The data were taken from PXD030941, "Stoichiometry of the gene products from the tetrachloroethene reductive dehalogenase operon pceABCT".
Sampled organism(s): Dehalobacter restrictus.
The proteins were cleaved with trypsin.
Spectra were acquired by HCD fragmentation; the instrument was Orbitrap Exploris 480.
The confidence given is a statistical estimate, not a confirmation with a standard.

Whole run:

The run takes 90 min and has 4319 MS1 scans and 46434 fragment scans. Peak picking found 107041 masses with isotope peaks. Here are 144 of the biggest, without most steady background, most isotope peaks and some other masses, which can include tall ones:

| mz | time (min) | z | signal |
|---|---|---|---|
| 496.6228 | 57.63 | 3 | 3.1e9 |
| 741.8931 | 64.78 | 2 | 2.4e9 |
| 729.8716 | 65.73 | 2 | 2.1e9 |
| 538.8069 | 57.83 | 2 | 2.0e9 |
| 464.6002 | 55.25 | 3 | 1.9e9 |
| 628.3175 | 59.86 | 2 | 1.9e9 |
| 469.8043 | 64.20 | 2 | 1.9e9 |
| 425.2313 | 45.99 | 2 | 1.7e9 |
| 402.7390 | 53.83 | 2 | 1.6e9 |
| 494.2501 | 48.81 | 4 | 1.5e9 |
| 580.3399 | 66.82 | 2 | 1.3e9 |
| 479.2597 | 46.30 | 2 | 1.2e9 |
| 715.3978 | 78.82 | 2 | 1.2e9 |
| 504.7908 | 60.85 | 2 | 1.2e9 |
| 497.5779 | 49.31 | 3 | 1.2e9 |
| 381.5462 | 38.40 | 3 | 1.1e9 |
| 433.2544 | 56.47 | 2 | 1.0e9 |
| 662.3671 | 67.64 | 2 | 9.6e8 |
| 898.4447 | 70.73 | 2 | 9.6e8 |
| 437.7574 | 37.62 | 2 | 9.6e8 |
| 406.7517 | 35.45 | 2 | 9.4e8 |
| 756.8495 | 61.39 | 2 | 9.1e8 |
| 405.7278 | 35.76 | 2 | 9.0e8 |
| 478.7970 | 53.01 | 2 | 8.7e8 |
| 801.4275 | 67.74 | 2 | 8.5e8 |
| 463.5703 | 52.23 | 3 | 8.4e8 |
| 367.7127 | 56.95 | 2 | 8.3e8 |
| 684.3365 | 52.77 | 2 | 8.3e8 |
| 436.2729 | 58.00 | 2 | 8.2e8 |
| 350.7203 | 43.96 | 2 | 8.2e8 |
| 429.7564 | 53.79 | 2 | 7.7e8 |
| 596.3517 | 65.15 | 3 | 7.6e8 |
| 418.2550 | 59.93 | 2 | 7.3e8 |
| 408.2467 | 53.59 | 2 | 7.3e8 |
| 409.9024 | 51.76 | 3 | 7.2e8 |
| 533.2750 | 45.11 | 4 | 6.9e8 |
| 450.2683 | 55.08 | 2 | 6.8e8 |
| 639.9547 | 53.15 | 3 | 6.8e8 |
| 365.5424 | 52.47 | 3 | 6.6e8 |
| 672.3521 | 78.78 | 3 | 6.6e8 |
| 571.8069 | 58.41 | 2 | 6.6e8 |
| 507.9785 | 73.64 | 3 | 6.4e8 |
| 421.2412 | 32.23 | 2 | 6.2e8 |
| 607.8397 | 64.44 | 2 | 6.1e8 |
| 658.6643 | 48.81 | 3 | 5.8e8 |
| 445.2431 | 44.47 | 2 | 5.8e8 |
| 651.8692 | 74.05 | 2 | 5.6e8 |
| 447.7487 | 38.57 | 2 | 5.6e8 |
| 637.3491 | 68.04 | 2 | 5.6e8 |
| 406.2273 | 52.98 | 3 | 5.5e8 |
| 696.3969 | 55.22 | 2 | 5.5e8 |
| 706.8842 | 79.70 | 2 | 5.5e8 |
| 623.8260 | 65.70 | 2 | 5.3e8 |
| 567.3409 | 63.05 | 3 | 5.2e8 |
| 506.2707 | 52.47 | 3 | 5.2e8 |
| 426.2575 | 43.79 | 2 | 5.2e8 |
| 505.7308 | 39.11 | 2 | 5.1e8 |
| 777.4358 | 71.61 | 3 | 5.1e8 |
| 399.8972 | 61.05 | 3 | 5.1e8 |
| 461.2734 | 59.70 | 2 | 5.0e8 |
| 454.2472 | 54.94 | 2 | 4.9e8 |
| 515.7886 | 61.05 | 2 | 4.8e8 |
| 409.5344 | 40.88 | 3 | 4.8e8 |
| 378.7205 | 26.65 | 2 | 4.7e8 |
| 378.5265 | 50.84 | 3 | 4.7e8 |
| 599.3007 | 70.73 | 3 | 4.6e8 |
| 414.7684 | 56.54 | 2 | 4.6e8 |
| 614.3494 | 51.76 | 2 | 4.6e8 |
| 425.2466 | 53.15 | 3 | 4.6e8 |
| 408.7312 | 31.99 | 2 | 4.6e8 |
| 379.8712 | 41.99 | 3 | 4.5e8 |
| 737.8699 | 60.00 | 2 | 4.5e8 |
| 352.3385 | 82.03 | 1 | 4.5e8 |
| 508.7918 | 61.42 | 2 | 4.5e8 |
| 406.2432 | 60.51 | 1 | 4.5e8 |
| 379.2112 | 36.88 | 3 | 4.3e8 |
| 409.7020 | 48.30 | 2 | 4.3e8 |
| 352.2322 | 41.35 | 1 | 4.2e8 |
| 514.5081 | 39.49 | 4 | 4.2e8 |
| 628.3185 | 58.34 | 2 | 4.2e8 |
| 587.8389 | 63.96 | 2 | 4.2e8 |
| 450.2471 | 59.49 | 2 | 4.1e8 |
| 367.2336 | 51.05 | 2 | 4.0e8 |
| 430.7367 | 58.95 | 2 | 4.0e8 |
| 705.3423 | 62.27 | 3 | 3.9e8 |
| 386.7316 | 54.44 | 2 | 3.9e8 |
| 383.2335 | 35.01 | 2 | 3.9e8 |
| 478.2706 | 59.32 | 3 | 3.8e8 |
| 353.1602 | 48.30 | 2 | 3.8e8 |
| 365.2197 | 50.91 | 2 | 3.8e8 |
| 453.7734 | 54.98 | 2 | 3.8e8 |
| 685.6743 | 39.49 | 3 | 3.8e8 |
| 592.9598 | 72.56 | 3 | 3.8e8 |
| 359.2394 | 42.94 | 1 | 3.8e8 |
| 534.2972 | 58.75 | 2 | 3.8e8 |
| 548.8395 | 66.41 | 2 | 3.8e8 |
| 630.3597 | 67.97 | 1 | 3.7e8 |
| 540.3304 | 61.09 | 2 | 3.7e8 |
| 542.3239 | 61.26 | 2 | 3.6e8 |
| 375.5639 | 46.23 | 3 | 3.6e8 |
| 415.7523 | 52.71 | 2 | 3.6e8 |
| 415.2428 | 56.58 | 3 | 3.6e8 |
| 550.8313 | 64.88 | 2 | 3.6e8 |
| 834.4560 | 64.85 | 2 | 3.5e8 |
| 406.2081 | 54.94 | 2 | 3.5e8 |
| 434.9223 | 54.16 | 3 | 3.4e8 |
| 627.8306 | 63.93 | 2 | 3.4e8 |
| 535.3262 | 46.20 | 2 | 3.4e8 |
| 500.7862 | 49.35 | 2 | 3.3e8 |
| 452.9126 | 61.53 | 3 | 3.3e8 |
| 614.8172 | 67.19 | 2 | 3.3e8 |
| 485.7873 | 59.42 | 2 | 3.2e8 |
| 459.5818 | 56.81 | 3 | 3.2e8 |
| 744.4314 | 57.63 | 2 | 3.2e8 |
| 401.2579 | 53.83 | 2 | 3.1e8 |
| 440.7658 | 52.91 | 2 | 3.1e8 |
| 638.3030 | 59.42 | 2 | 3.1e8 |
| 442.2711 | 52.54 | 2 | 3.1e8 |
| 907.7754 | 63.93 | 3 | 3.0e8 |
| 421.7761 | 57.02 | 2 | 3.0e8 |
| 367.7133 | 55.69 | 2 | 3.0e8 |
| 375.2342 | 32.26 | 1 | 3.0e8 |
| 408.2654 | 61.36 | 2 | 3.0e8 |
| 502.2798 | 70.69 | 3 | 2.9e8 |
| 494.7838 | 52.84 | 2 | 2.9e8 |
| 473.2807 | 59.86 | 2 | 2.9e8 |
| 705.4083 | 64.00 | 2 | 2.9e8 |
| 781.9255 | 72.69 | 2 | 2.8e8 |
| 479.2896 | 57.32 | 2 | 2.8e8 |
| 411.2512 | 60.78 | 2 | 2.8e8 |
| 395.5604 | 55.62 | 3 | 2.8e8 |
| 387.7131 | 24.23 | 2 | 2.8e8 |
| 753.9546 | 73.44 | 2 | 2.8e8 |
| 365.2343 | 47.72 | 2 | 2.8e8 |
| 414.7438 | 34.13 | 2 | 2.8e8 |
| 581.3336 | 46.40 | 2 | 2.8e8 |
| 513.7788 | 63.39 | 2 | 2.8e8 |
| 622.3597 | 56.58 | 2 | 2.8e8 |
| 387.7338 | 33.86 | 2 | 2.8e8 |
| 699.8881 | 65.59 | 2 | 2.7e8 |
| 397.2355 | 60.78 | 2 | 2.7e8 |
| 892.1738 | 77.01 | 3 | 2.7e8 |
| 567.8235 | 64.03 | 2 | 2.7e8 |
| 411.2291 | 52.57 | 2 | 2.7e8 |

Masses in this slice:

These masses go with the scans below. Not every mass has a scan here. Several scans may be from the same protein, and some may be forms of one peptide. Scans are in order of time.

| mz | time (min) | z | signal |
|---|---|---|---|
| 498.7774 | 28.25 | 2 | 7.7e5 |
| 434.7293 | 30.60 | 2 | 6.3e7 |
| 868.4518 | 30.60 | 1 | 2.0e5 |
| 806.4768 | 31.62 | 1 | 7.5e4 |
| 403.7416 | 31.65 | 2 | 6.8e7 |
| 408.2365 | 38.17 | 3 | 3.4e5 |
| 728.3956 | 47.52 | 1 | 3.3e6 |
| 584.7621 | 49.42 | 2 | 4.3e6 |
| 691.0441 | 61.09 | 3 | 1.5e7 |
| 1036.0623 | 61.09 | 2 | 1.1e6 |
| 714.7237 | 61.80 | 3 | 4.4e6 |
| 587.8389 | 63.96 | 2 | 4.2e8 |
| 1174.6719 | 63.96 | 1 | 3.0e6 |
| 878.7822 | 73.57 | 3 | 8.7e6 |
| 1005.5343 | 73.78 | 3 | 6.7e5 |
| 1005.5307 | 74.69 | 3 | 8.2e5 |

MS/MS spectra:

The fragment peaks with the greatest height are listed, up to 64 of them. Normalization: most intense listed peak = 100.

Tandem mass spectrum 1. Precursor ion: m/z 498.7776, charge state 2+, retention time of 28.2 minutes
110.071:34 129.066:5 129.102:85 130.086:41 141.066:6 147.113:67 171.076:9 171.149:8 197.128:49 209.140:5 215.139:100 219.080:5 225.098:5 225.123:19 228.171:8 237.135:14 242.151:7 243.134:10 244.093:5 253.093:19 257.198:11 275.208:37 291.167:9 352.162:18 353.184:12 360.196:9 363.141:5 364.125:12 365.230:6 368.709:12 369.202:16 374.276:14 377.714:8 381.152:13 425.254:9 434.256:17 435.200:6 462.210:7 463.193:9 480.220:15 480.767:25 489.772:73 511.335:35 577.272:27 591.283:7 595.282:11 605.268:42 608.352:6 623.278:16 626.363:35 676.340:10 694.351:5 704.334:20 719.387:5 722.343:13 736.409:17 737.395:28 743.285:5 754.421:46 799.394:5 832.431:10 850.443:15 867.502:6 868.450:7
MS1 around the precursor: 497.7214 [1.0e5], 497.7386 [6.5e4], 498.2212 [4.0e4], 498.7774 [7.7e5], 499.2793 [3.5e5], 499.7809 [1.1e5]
Peak annotations:
147.113: y1
275.208: y2
374.276: y3
511.335: y4
626.363: y5
754.421: y6
377.714: y6++
867.502: y7
434.256: y7++
243.134: b2
623.278: b5
722.343: b6
850.443: b7
129.102: y1-H2O
130.086: y1-NH3
257.198: y2-H2O
608.352: y5-H2O
736.409: y6-H2O
737.395: y6-NH3
368.709: y6-H2O++
369.202: y6-NH3++
425.254: y7-H2O++
225.123: b2-H2O
353.184: b3-H2O
605.268: b5-H2O
704.334: b6-H2O
832.431: b7-H2O
215.139: a2
595.282: a5
694.351: a6
489.772: precursor-H2O++
209.140: int HV-CO
225.098: int DH-CO
228.171: int VK
237.135: int HV
242.151: int LQ
244.093: int QD
253.093: int DH
352.162: int DHV
365.230: int HVK
381.152: int QDH
480.220: int QDHV
110.071: immonium H
ID: ELQDHVKK (prob. 0.99)

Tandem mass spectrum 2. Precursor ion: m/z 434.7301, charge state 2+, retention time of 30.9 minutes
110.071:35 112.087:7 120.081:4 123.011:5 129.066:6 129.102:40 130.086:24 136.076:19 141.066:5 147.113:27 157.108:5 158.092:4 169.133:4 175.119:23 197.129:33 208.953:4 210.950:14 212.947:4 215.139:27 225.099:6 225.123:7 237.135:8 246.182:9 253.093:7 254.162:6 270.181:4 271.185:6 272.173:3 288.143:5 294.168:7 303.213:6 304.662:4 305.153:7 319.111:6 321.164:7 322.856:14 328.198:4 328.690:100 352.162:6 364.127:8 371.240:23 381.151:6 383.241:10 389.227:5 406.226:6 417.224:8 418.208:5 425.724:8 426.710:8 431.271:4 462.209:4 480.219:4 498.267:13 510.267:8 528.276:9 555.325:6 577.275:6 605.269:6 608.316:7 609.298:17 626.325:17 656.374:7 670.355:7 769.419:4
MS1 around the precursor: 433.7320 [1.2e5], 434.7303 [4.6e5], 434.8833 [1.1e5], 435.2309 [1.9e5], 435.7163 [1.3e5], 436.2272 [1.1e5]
Compared with scan 1, the neutral mass is about 128.10 Da lighter. Shared peaks include scan 1's y1. Moved by the same mass: that scan's y3 to 246.182 (y2 here), y4 to 383.241 (y3 here), y5 to 498.267 (y4 here), y6 to 626.325 (y5 here).
Peak annotations:
147.113: y1
246.182: y2
383.241: y3
498.267: y4
626.325: y5
129.102: y1-H2O
130.086: y1-NH3
608.316: y5-H2O
609.298: y5-NH3
304.662: y5-H2O++
305.153: y5-NH3++
225.123: b2-H2O
605.269: b5-H2O
215.139: a2
425.724: precursor-H2O++
352.162: int DHV
381.151: int QDH
480.219: int QDHV
110.071: immonium H
ID: ELQDHVK (prob. 0.95)

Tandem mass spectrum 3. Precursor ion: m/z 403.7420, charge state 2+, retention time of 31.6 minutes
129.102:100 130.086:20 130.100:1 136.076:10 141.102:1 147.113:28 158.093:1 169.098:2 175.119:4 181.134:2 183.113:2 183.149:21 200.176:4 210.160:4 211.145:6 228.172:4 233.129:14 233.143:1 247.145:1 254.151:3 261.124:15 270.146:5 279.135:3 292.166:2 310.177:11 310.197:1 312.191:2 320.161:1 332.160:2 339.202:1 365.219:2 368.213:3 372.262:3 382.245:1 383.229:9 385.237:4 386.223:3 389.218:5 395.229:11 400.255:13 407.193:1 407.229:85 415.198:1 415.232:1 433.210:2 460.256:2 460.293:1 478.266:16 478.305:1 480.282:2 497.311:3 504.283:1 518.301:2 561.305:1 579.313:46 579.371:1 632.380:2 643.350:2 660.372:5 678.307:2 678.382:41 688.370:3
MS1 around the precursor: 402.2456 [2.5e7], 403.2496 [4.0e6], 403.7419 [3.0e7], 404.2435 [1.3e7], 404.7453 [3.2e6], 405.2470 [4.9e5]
Peak annotations:
147.113: y1
310.177: y2
407.229: y3
478.266: y4
579.313: y5
678.382: y6
228.172: b2
400.255: b4
497.311: b5
660.372: b6
129.102: y1-H2O
130.086: y1-NH3
292.166: y2-H2O
389.218: y3-H2O
460.256: y4-H2O
561.305: y5-H2O
210.160: b2-H2O
211.145: b2-NH3
312.191: b3-NH3
382.245: b4-H2O
383.229: b4-NH3
480.282: b5-NH3
643.350: b6-NH3
200.176: a2
372.262: a4
632.380: a6
395.229: precursor-NH3++
141.102: int AP-CO
169.098: int AP
233.129: int PY-CO
261.124: int PY
270.146: int TAP
332.160: int APY
433.210: int TAPY
136.076: immonium Y
ID: KVTAPYK (prob. 0.99)

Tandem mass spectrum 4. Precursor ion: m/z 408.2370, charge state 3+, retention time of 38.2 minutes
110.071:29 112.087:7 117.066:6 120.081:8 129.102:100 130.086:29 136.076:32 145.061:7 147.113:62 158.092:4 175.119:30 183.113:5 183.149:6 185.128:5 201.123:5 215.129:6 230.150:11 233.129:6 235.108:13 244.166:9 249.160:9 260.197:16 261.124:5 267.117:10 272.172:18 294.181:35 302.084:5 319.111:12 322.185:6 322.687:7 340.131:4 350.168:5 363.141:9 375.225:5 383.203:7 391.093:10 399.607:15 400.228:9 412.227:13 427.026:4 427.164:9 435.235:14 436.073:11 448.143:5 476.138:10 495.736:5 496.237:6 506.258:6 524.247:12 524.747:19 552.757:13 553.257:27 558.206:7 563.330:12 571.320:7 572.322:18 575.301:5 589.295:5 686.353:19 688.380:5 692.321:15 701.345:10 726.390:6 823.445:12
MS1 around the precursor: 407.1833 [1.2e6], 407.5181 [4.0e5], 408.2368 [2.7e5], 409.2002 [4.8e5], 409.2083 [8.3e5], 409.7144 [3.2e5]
Compared with scan 3, the neutral mass is about 416.22 Da heavier. Shifted by that mass: that scan's y1 to 563.330 (y4 here), y2 to 726.390 (y5 here), y3 to 823.445 (y6 here).
Peak annotations:
175.119: y1
272.172: y2
435.235: y3
563.330: y4
726.390: y5
823.445: y6
412.227: y6++
249.160: b5++
158.092: y1-NH3
112.087: immonium R-NH3
136.076: immonium Y
ID: KVTAPYKYPR (prob. 0.99)

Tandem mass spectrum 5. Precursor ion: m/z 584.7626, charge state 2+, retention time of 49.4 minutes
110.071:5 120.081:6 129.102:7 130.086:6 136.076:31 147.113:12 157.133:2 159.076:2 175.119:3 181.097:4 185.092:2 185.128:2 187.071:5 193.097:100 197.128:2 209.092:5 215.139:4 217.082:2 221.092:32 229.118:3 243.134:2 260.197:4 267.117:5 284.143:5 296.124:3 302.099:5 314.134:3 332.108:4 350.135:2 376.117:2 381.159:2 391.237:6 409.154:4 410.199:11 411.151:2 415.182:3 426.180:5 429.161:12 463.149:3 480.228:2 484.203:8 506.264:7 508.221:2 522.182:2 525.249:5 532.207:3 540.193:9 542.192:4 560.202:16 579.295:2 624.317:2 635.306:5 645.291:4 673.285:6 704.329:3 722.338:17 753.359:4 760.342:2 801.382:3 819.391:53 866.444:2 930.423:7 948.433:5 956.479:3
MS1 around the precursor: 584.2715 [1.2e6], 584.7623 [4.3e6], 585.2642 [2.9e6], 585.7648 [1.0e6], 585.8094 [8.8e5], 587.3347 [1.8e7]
Peak annotations:
147.113: y1
260.197: y2
391.237: y3
506.264: y4
635.306: y5
722.338: y6
819.391: y7
410.199: y7++
948.433: y8
221.092: b2
350.135: b3
129.102: y1-H2O
130.086: y1-NH3
704.329: y6-H2O
801.382: y7-H2O
930.423: y8-H2O
193.097: a2
185.092: int PS
217.082: int SE
296.124: int EPS-H2O
314.134: int EPS
332.108: int SED
376.117: int EDM
429.161: int PSED
463.149: int SEDM
560.202: int PSEDM
673.285: int PSEDMI
136.076: immonium Y
ID: GYEPSEDMIK (prob. 0.99)

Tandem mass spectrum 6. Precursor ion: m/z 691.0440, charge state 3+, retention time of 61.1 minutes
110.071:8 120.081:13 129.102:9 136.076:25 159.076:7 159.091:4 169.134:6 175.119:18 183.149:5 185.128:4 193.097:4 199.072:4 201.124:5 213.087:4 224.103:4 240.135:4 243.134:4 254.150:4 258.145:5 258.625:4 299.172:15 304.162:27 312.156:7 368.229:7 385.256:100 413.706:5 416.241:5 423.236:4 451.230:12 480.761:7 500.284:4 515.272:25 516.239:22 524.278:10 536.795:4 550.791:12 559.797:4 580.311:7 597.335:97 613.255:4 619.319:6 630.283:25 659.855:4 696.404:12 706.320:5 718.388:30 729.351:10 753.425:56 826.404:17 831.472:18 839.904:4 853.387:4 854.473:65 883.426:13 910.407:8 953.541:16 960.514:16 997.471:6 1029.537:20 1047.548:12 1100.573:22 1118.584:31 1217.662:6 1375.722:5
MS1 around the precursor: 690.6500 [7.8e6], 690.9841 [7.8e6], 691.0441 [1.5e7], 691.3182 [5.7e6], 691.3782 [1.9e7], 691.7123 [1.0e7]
Peak annotations:
175.119: y1
385.256: y3
500.284: y4
597.335: y5
299.172: y5++
696.404: y6
753.425: y7
854.473: y8
953.541: y9
185.128: b2
451.230: b4
619.319: b6
718.388: b7
831.472: b8
416.241: b8++
960.514: b9
480.761: b9++
1047.548: b10
524.278: b10++
1118.584: b11
559.797: b11++
1217.662: b12
659.855: b13++
1375.722: b14
368.229: y3-NH3
580.311: y5-NH3
1029.537: b10-H2O
515.272: b10-H2O++
1100.573: b11-H2O
550.791: b11-H2O++
423.236: a4
159.076: int SA
201.124: int VT
213.087: int PD
240.135: int SAV-H2O
243.134: int LE
254.150: int GVP
258.145: int SAV
312.156: int VPD
110.071: immonium H
ID: LAEHPAVLESAVTGVPDPIR (prob. 0.99)

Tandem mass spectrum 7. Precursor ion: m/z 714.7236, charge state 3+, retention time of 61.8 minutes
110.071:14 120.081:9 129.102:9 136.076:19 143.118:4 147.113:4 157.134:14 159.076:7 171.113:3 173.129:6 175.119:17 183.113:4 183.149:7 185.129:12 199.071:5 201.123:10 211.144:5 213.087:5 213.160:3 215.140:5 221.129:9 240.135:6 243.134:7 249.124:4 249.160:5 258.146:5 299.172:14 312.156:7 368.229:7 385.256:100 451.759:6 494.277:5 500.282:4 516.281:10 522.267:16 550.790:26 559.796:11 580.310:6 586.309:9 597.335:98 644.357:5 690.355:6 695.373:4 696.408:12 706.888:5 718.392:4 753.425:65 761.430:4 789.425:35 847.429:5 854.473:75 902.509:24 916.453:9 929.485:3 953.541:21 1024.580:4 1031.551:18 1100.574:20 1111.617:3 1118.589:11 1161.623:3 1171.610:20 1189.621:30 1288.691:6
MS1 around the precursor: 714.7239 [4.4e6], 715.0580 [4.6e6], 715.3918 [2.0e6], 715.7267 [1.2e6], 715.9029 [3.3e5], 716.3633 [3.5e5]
Relative to scan 6, this peptide measures about 71.04 Da heavier. Recurring here: scan 6's y3, y4, y5, y5++, y6, y7, y8 and y9. Moved by the same mass, divided by the ion's charge: that scan's b4 to 522.267 (b5 here), b6 to 690.355 (b7 here), b7 to 789.425 (b8 here), b8 to 902.509 (b9 here), b8++ to 451.759 (b9++ here).
Peak annotations:
175.119: y1
385.256: y3
500.282: y4
597.335: y5
299.172: y5++
696.408: y6
753.425: y7
854.473: y8
953.541: y9
1024.580: y10
1111.617: y11
185.129: b2
522.267: b5
690.355: b7
789.425: b8
902.509: b9
451.759: b9++
1031.551: b10
516.281: b10++
1118.589: b11
559.796: b11++
1189.621: b12
1288.691: b13
695.373: b14++
368.229: y3-NH3
580.310: y5-NH3
718.392: y14-NH3++
1100.574: b11-H2O
550.790: b11-H2O++
1171.610: b12-H2O
586.309: b12-H2O++
157.134: a2
761.430: a8
1161.623: a12
143.118: int AV-CO
159.076: int SA
171.113: int AV
173.129: int VT-CO
183.113: int VT-H2O
183.149: int PI-CO
201.123: int VT
211.144: int PI
213.087: int PD
213.160: int VL
215.140: int LE-CO
240.135: int SAV-H2O
243.134: int LE
258.146: int SAV
312.156: int VPD
110.071: immonium H
ID: ALAEHPAVLESAVTGVPDPIR (prob. 0.99)

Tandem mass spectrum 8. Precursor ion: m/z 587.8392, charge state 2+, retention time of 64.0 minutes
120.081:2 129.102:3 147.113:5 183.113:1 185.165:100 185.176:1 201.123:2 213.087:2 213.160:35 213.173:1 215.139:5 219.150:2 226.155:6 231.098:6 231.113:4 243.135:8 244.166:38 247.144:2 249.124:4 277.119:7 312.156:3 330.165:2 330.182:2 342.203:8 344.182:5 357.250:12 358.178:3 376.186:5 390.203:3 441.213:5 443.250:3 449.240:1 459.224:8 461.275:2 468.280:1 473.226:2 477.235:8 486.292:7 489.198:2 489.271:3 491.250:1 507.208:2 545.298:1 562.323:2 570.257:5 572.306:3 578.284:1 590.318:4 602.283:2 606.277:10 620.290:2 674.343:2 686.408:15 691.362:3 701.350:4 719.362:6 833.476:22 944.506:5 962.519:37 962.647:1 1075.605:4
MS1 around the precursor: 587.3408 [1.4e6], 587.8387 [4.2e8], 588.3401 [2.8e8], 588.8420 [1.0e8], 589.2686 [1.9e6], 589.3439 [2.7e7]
Peak annotations:
147.113: y1
244.166: y2
357.250: y3
486.292: y4
686.408: y6
833.476: y7
962.519: y8
1075.605: y9
213.160: b2
342.203: b3
489.271: b4
129.102: y1-H2O
226.155: y2-H2O
468.280: y4-H2O
944.506: y8-H2O
185.165: a2
461.275: a4
183.113: int VT-H2O
201.123: int VT
213.087: int TE-H2O
215.139: int IE-CO
219.150: int FV-CO
231.098: int TE
243.135: int IE
247.144: int FV
249.124: int EF-CO
277.119: int EF
312.156: int VTE-H2O
330.165: int VTE
344.182: int TEL
358.178: int EFV-H2O
376.186: int EFV
390.203: int IEF
443.250: int VTEL
477.235: int EFVT
120.081: immonium F
ID: VIEFVTELPK (prob. 0.95)

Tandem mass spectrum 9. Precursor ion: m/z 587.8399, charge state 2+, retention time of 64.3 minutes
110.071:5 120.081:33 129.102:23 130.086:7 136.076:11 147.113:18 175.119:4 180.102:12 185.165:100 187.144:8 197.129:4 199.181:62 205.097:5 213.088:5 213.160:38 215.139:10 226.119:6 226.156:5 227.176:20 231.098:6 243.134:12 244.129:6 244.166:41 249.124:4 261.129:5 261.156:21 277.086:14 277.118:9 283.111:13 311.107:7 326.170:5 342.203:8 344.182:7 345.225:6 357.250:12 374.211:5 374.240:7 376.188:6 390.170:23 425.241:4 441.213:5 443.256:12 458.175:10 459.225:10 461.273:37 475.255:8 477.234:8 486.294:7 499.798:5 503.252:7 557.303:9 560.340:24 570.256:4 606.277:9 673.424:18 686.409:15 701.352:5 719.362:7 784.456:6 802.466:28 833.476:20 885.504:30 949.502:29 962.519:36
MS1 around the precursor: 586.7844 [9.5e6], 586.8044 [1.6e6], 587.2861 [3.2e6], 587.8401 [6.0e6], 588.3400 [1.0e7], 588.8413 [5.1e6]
Same precursor as scan 8 and at about the same time. Recurring here: scan 8's b3, y1, y2, y3, y4, y6, y7 and y8.
Peak annotations:
147.113: y1
244.166: y2
357.250: y3
486.294: y4
686.409: y6
833.476: y7
962.519: y8
213.160: b2
342.203: b3
129.102: y1-H2O
130.086: y1-NH3
226.156: y2-H2O
185.165: a2
326.170: int TEL-H2O
344.182: int TEL
376.188: int EFV
477.234: int EFVT
120.081: immonium F
ID: VIEFVTELPK (prob. 0.99)
Further peaks fit a co-eluting peptide: LLM(ox)ELVSLNK (2+), giving b2 227.176, y2 261.156, b3 374.211, y3 374.240, y4 461.273, b4 503.252, y5 560.340, y6 673.424, y7 802.466, y8 949.502

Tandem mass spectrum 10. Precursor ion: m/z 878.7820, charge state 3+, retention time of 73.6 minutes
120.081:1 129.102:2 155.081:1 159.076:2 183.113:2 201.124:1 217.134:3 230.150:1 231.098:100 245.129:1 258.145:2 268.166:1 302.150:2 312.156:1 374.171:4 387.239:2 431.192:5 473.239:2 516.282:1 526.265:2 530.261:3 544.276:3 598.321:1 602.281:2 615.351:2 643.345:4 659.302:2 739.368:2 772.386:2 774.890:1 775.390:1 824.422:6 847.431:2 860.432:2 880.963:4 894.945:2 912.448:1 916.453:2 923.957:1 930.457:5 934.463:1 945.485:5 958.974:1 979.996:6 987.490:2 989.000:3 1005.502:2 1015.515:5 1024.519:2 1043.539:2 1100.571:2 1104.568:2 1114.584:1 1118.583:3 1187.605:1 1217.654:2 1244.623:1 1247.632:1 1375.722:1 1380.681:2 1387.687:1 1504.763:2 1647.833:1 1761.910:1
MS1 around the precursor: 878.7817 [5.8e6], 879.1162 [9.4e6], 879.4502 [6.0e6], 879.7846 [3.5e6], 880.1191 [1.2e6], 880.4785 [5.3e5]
Peak annotations:
231.098: y2
987.490: y10
268.166: b3
544.276: b5
643.345: b6
772.386: b7
930.457: b9
1043.539: b10
1114.584: b11
1380.681: b13
739.368: b14++
774.890: b15++
1647.833: b16
824.422: b16++
880.963: b17++
945.485: b18++
989.000: b19++
1024.519: b20++
312.156: y3-H2O
526.265: b5-H2O
912.448: b9-H2O
979.996: b19-H2O++
1015.515: b20-H2O++
516.282: a5
615.351: a6
155.081: int GP
159.076: int SA
183.113: int VT-H2O
201.124: int VT
217.134: int PF-CO
245.129: int PF
258.145: int SAV
302.150: int GPF
374.171: int PFE
431.192: int GPFE
473.239: int PFEV
602.281: int PFEVE
120.081: immonium F
775.390: b15++ iso1
ID: IGPFEVESALAEHPAVLESAVTGVPD (prob. 0.99)

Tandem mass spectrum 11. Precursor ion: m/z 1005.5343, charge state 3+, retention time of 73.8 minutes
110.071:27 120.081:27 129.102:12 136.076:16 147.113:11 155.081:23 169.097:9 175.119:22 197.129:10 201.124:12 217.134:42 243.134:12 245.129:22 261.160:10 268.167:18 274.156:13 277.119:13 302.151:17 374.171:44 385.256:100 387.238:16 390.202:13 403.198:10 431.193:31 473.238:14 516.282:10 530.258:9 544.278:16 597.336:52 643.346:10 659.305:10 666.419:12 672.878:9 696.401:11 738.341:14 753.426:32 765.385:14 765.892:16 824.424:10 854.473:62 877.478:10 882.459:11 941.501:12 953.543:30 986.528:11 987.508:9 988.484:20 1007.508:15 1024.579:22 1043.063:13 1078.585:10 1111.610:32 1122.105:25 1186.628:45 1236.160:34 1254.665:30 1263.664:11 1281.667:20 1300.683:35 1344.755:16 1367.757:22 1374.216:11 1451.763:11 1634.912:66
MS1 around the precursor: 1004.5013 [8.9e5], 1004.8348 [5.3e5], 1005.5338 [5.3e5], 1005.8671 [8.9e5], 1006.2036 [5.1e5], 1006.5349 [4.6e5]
Compared with scan 10, this peptide measures about 380.26 Da heavier. Shared peaks include scan 10's b3, b5, b6 and b16++. Moved by the same mass: scan 10's y10 to 1367.757 (y13 here).
Peak annotations:
175.119: y1
385.256: y3
597.336: y5
696.401: y6
753.426: y7
854.473: y8
953.543: y9
1024.579: y10
1111.610: y11
1254.665: y12
1367.757: y13
1634.912: y16
986.528: y19++
1043.063: y20++
1078.585: y21++
1122.105: y22++
1186.628: y23++
1236.160: y24++
1300.683: y25++
1374.216: y26++
268.167: b3
544.278: b5
643.346: b6
824.424: b16++
877.478: y17-H2O++
516.282: a5
155.081: int GP
169.097: int PA
197.129: int VP
201.124: int VT
217.134: int PF-CO
245.129: int PF
277.119: int FE
302.151: int GPF
374.171: int PFE
431.193: int GPFE
473.238: int PFEV
110.071: immonium H
120.081: immonium F
ID: IGPFEVESALAEHPAVLE(me)SAVTGVPDPIR (prob. 0.90)

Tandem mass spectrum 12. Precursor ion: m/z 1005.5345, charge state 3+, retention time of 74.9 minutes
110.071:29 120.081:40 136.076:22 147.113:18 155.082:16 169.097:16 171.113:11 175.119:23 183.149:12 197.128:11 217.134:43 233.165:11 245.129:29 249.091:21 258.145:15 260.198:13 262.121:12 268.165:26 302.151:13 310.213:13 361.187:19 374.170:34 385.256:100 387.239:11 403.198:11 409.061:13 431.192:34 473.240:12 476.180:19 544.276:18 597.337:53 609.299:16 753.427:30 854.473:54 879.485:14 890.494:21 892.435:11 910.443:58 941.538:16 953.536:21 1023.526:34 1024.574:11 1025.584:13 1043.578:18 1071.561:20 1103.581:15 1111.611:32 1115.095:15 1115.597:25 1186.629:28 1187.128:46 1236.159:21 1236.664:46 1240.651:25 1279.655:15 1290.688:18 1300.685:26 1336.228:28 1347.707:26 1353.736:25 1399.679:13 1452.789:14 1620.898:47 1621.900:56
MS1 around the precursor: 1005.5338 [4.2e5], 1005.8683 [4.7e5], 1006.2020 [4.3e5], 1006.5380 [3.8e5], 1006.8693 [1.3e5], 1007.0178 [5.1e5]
Same precursor as scan 11. A modification may sit on another residue here, which would move the fragments between the two sites. Recurring here: scan 11's y7, y8, y9, y10, y11, y23++, y24++ and y25++.
Peak annotations:
175.119: y1
385.256: y3
597.337: y5
753.427: y7
854.473: y8
953.536: y9
1024.574: y10
1111.611: y11
1240.651: y12
1353.736: y13
1620.898: y16
879.485: y17++
1115.095: y22++
1186.629: y23++
1236.159: y24++
1300.685: y25++
171.113: b2
268.165: b3
544.276: b5
155.082: int GP
169.097: int PA
197.128: int VP
217.134: int PF-CO
245.129: int PF
258.145: int SAV
302.151: int GPF
374.170: int PFE
431.192: int GPFE
473.240: int PFEV
110.071: immonium H
120.081: immonium F
1025.584: y10 iso1
1115.597: y22++ iso1
1187.128: y23++ iso1
1236.664: y24++ iso1
1621.900: y16 iso1
ID: IGPFEVE(me)SALAEHPAVLESAVTGVPDPIR (prob. 0.85)

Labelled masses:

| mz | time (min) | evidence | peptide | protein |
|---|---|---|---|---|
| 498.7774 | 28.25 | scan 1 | ELQDHVKK | AMP-binding protein (A0A857DHM1) |
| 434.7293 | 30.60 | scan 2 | ELQDHVK | AMP-binding protein (A0A857DHM1) |
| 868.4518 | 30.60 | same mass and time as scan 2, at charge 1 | ELQDHVK | AMP-binding protein (A0A857DHM1) |
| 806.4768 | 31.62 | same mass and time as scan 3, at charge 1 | KVTAPYK | AMP-binding protein (A0A857DHM1) |
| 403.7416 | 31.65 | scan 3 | KVTAPYK | AMP-binding protein (A0A857DHM1) |
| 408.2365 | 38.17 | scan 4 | KVTAPYKYPR | AMP-binding protein (A0A857DHM1) |
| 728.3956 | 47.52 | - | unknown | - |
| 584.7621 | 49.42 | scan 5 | GYEPSEDMIK | AMP-binding protein (A0A857DHM1) |
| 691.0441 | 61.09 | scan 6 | LAEHPAVLESAVTGVPDPIR | AMP-binding protein (A0A857DHM1) |
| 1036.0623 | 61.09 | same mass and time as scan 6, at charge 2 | LAEHPAVLESAVTGVPDPIR | AMP-binding protein (A0A857DHM1) |
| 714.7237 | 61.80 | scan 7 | ALAEHPAVLESAVTGVPDPIR | AMP-binding protein (A0A857DHM1) |
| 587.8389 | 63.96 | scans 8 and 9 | VIEFVTELPK | AMP-binding protein (A0A857DHM1) |
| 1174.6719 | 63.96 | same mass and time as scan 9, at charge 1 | VIEFVTELPK | AMP-binding protein (A0A857DHM1) |
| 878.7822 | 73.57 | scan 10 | IGPFEVESALAEHPAVLESAVTGVPD | AMP-binding protein (A0A857DHM1) |
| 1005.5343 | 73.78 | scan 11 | IGPFEVESALAEHPAVLE(me)SAVTGVPDPIR | AMP-binding protein (A0A857DHM1) |
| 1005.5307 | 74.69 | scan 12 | IGPFEVE(me)SALAEHPAVLESAVTGVPDPIR | AMP-binding protein (A0A857DHM1) |

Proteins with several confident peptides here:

- Scans 1, 2, 3, 4, 5, 6, 7, 8, 9, 10, 11 and 12: 10 peptides of AMP-binding protein (GQ588_09185, A0A857DHM1). These scans cover residues 466-494 and 507-543 of its 562 residues.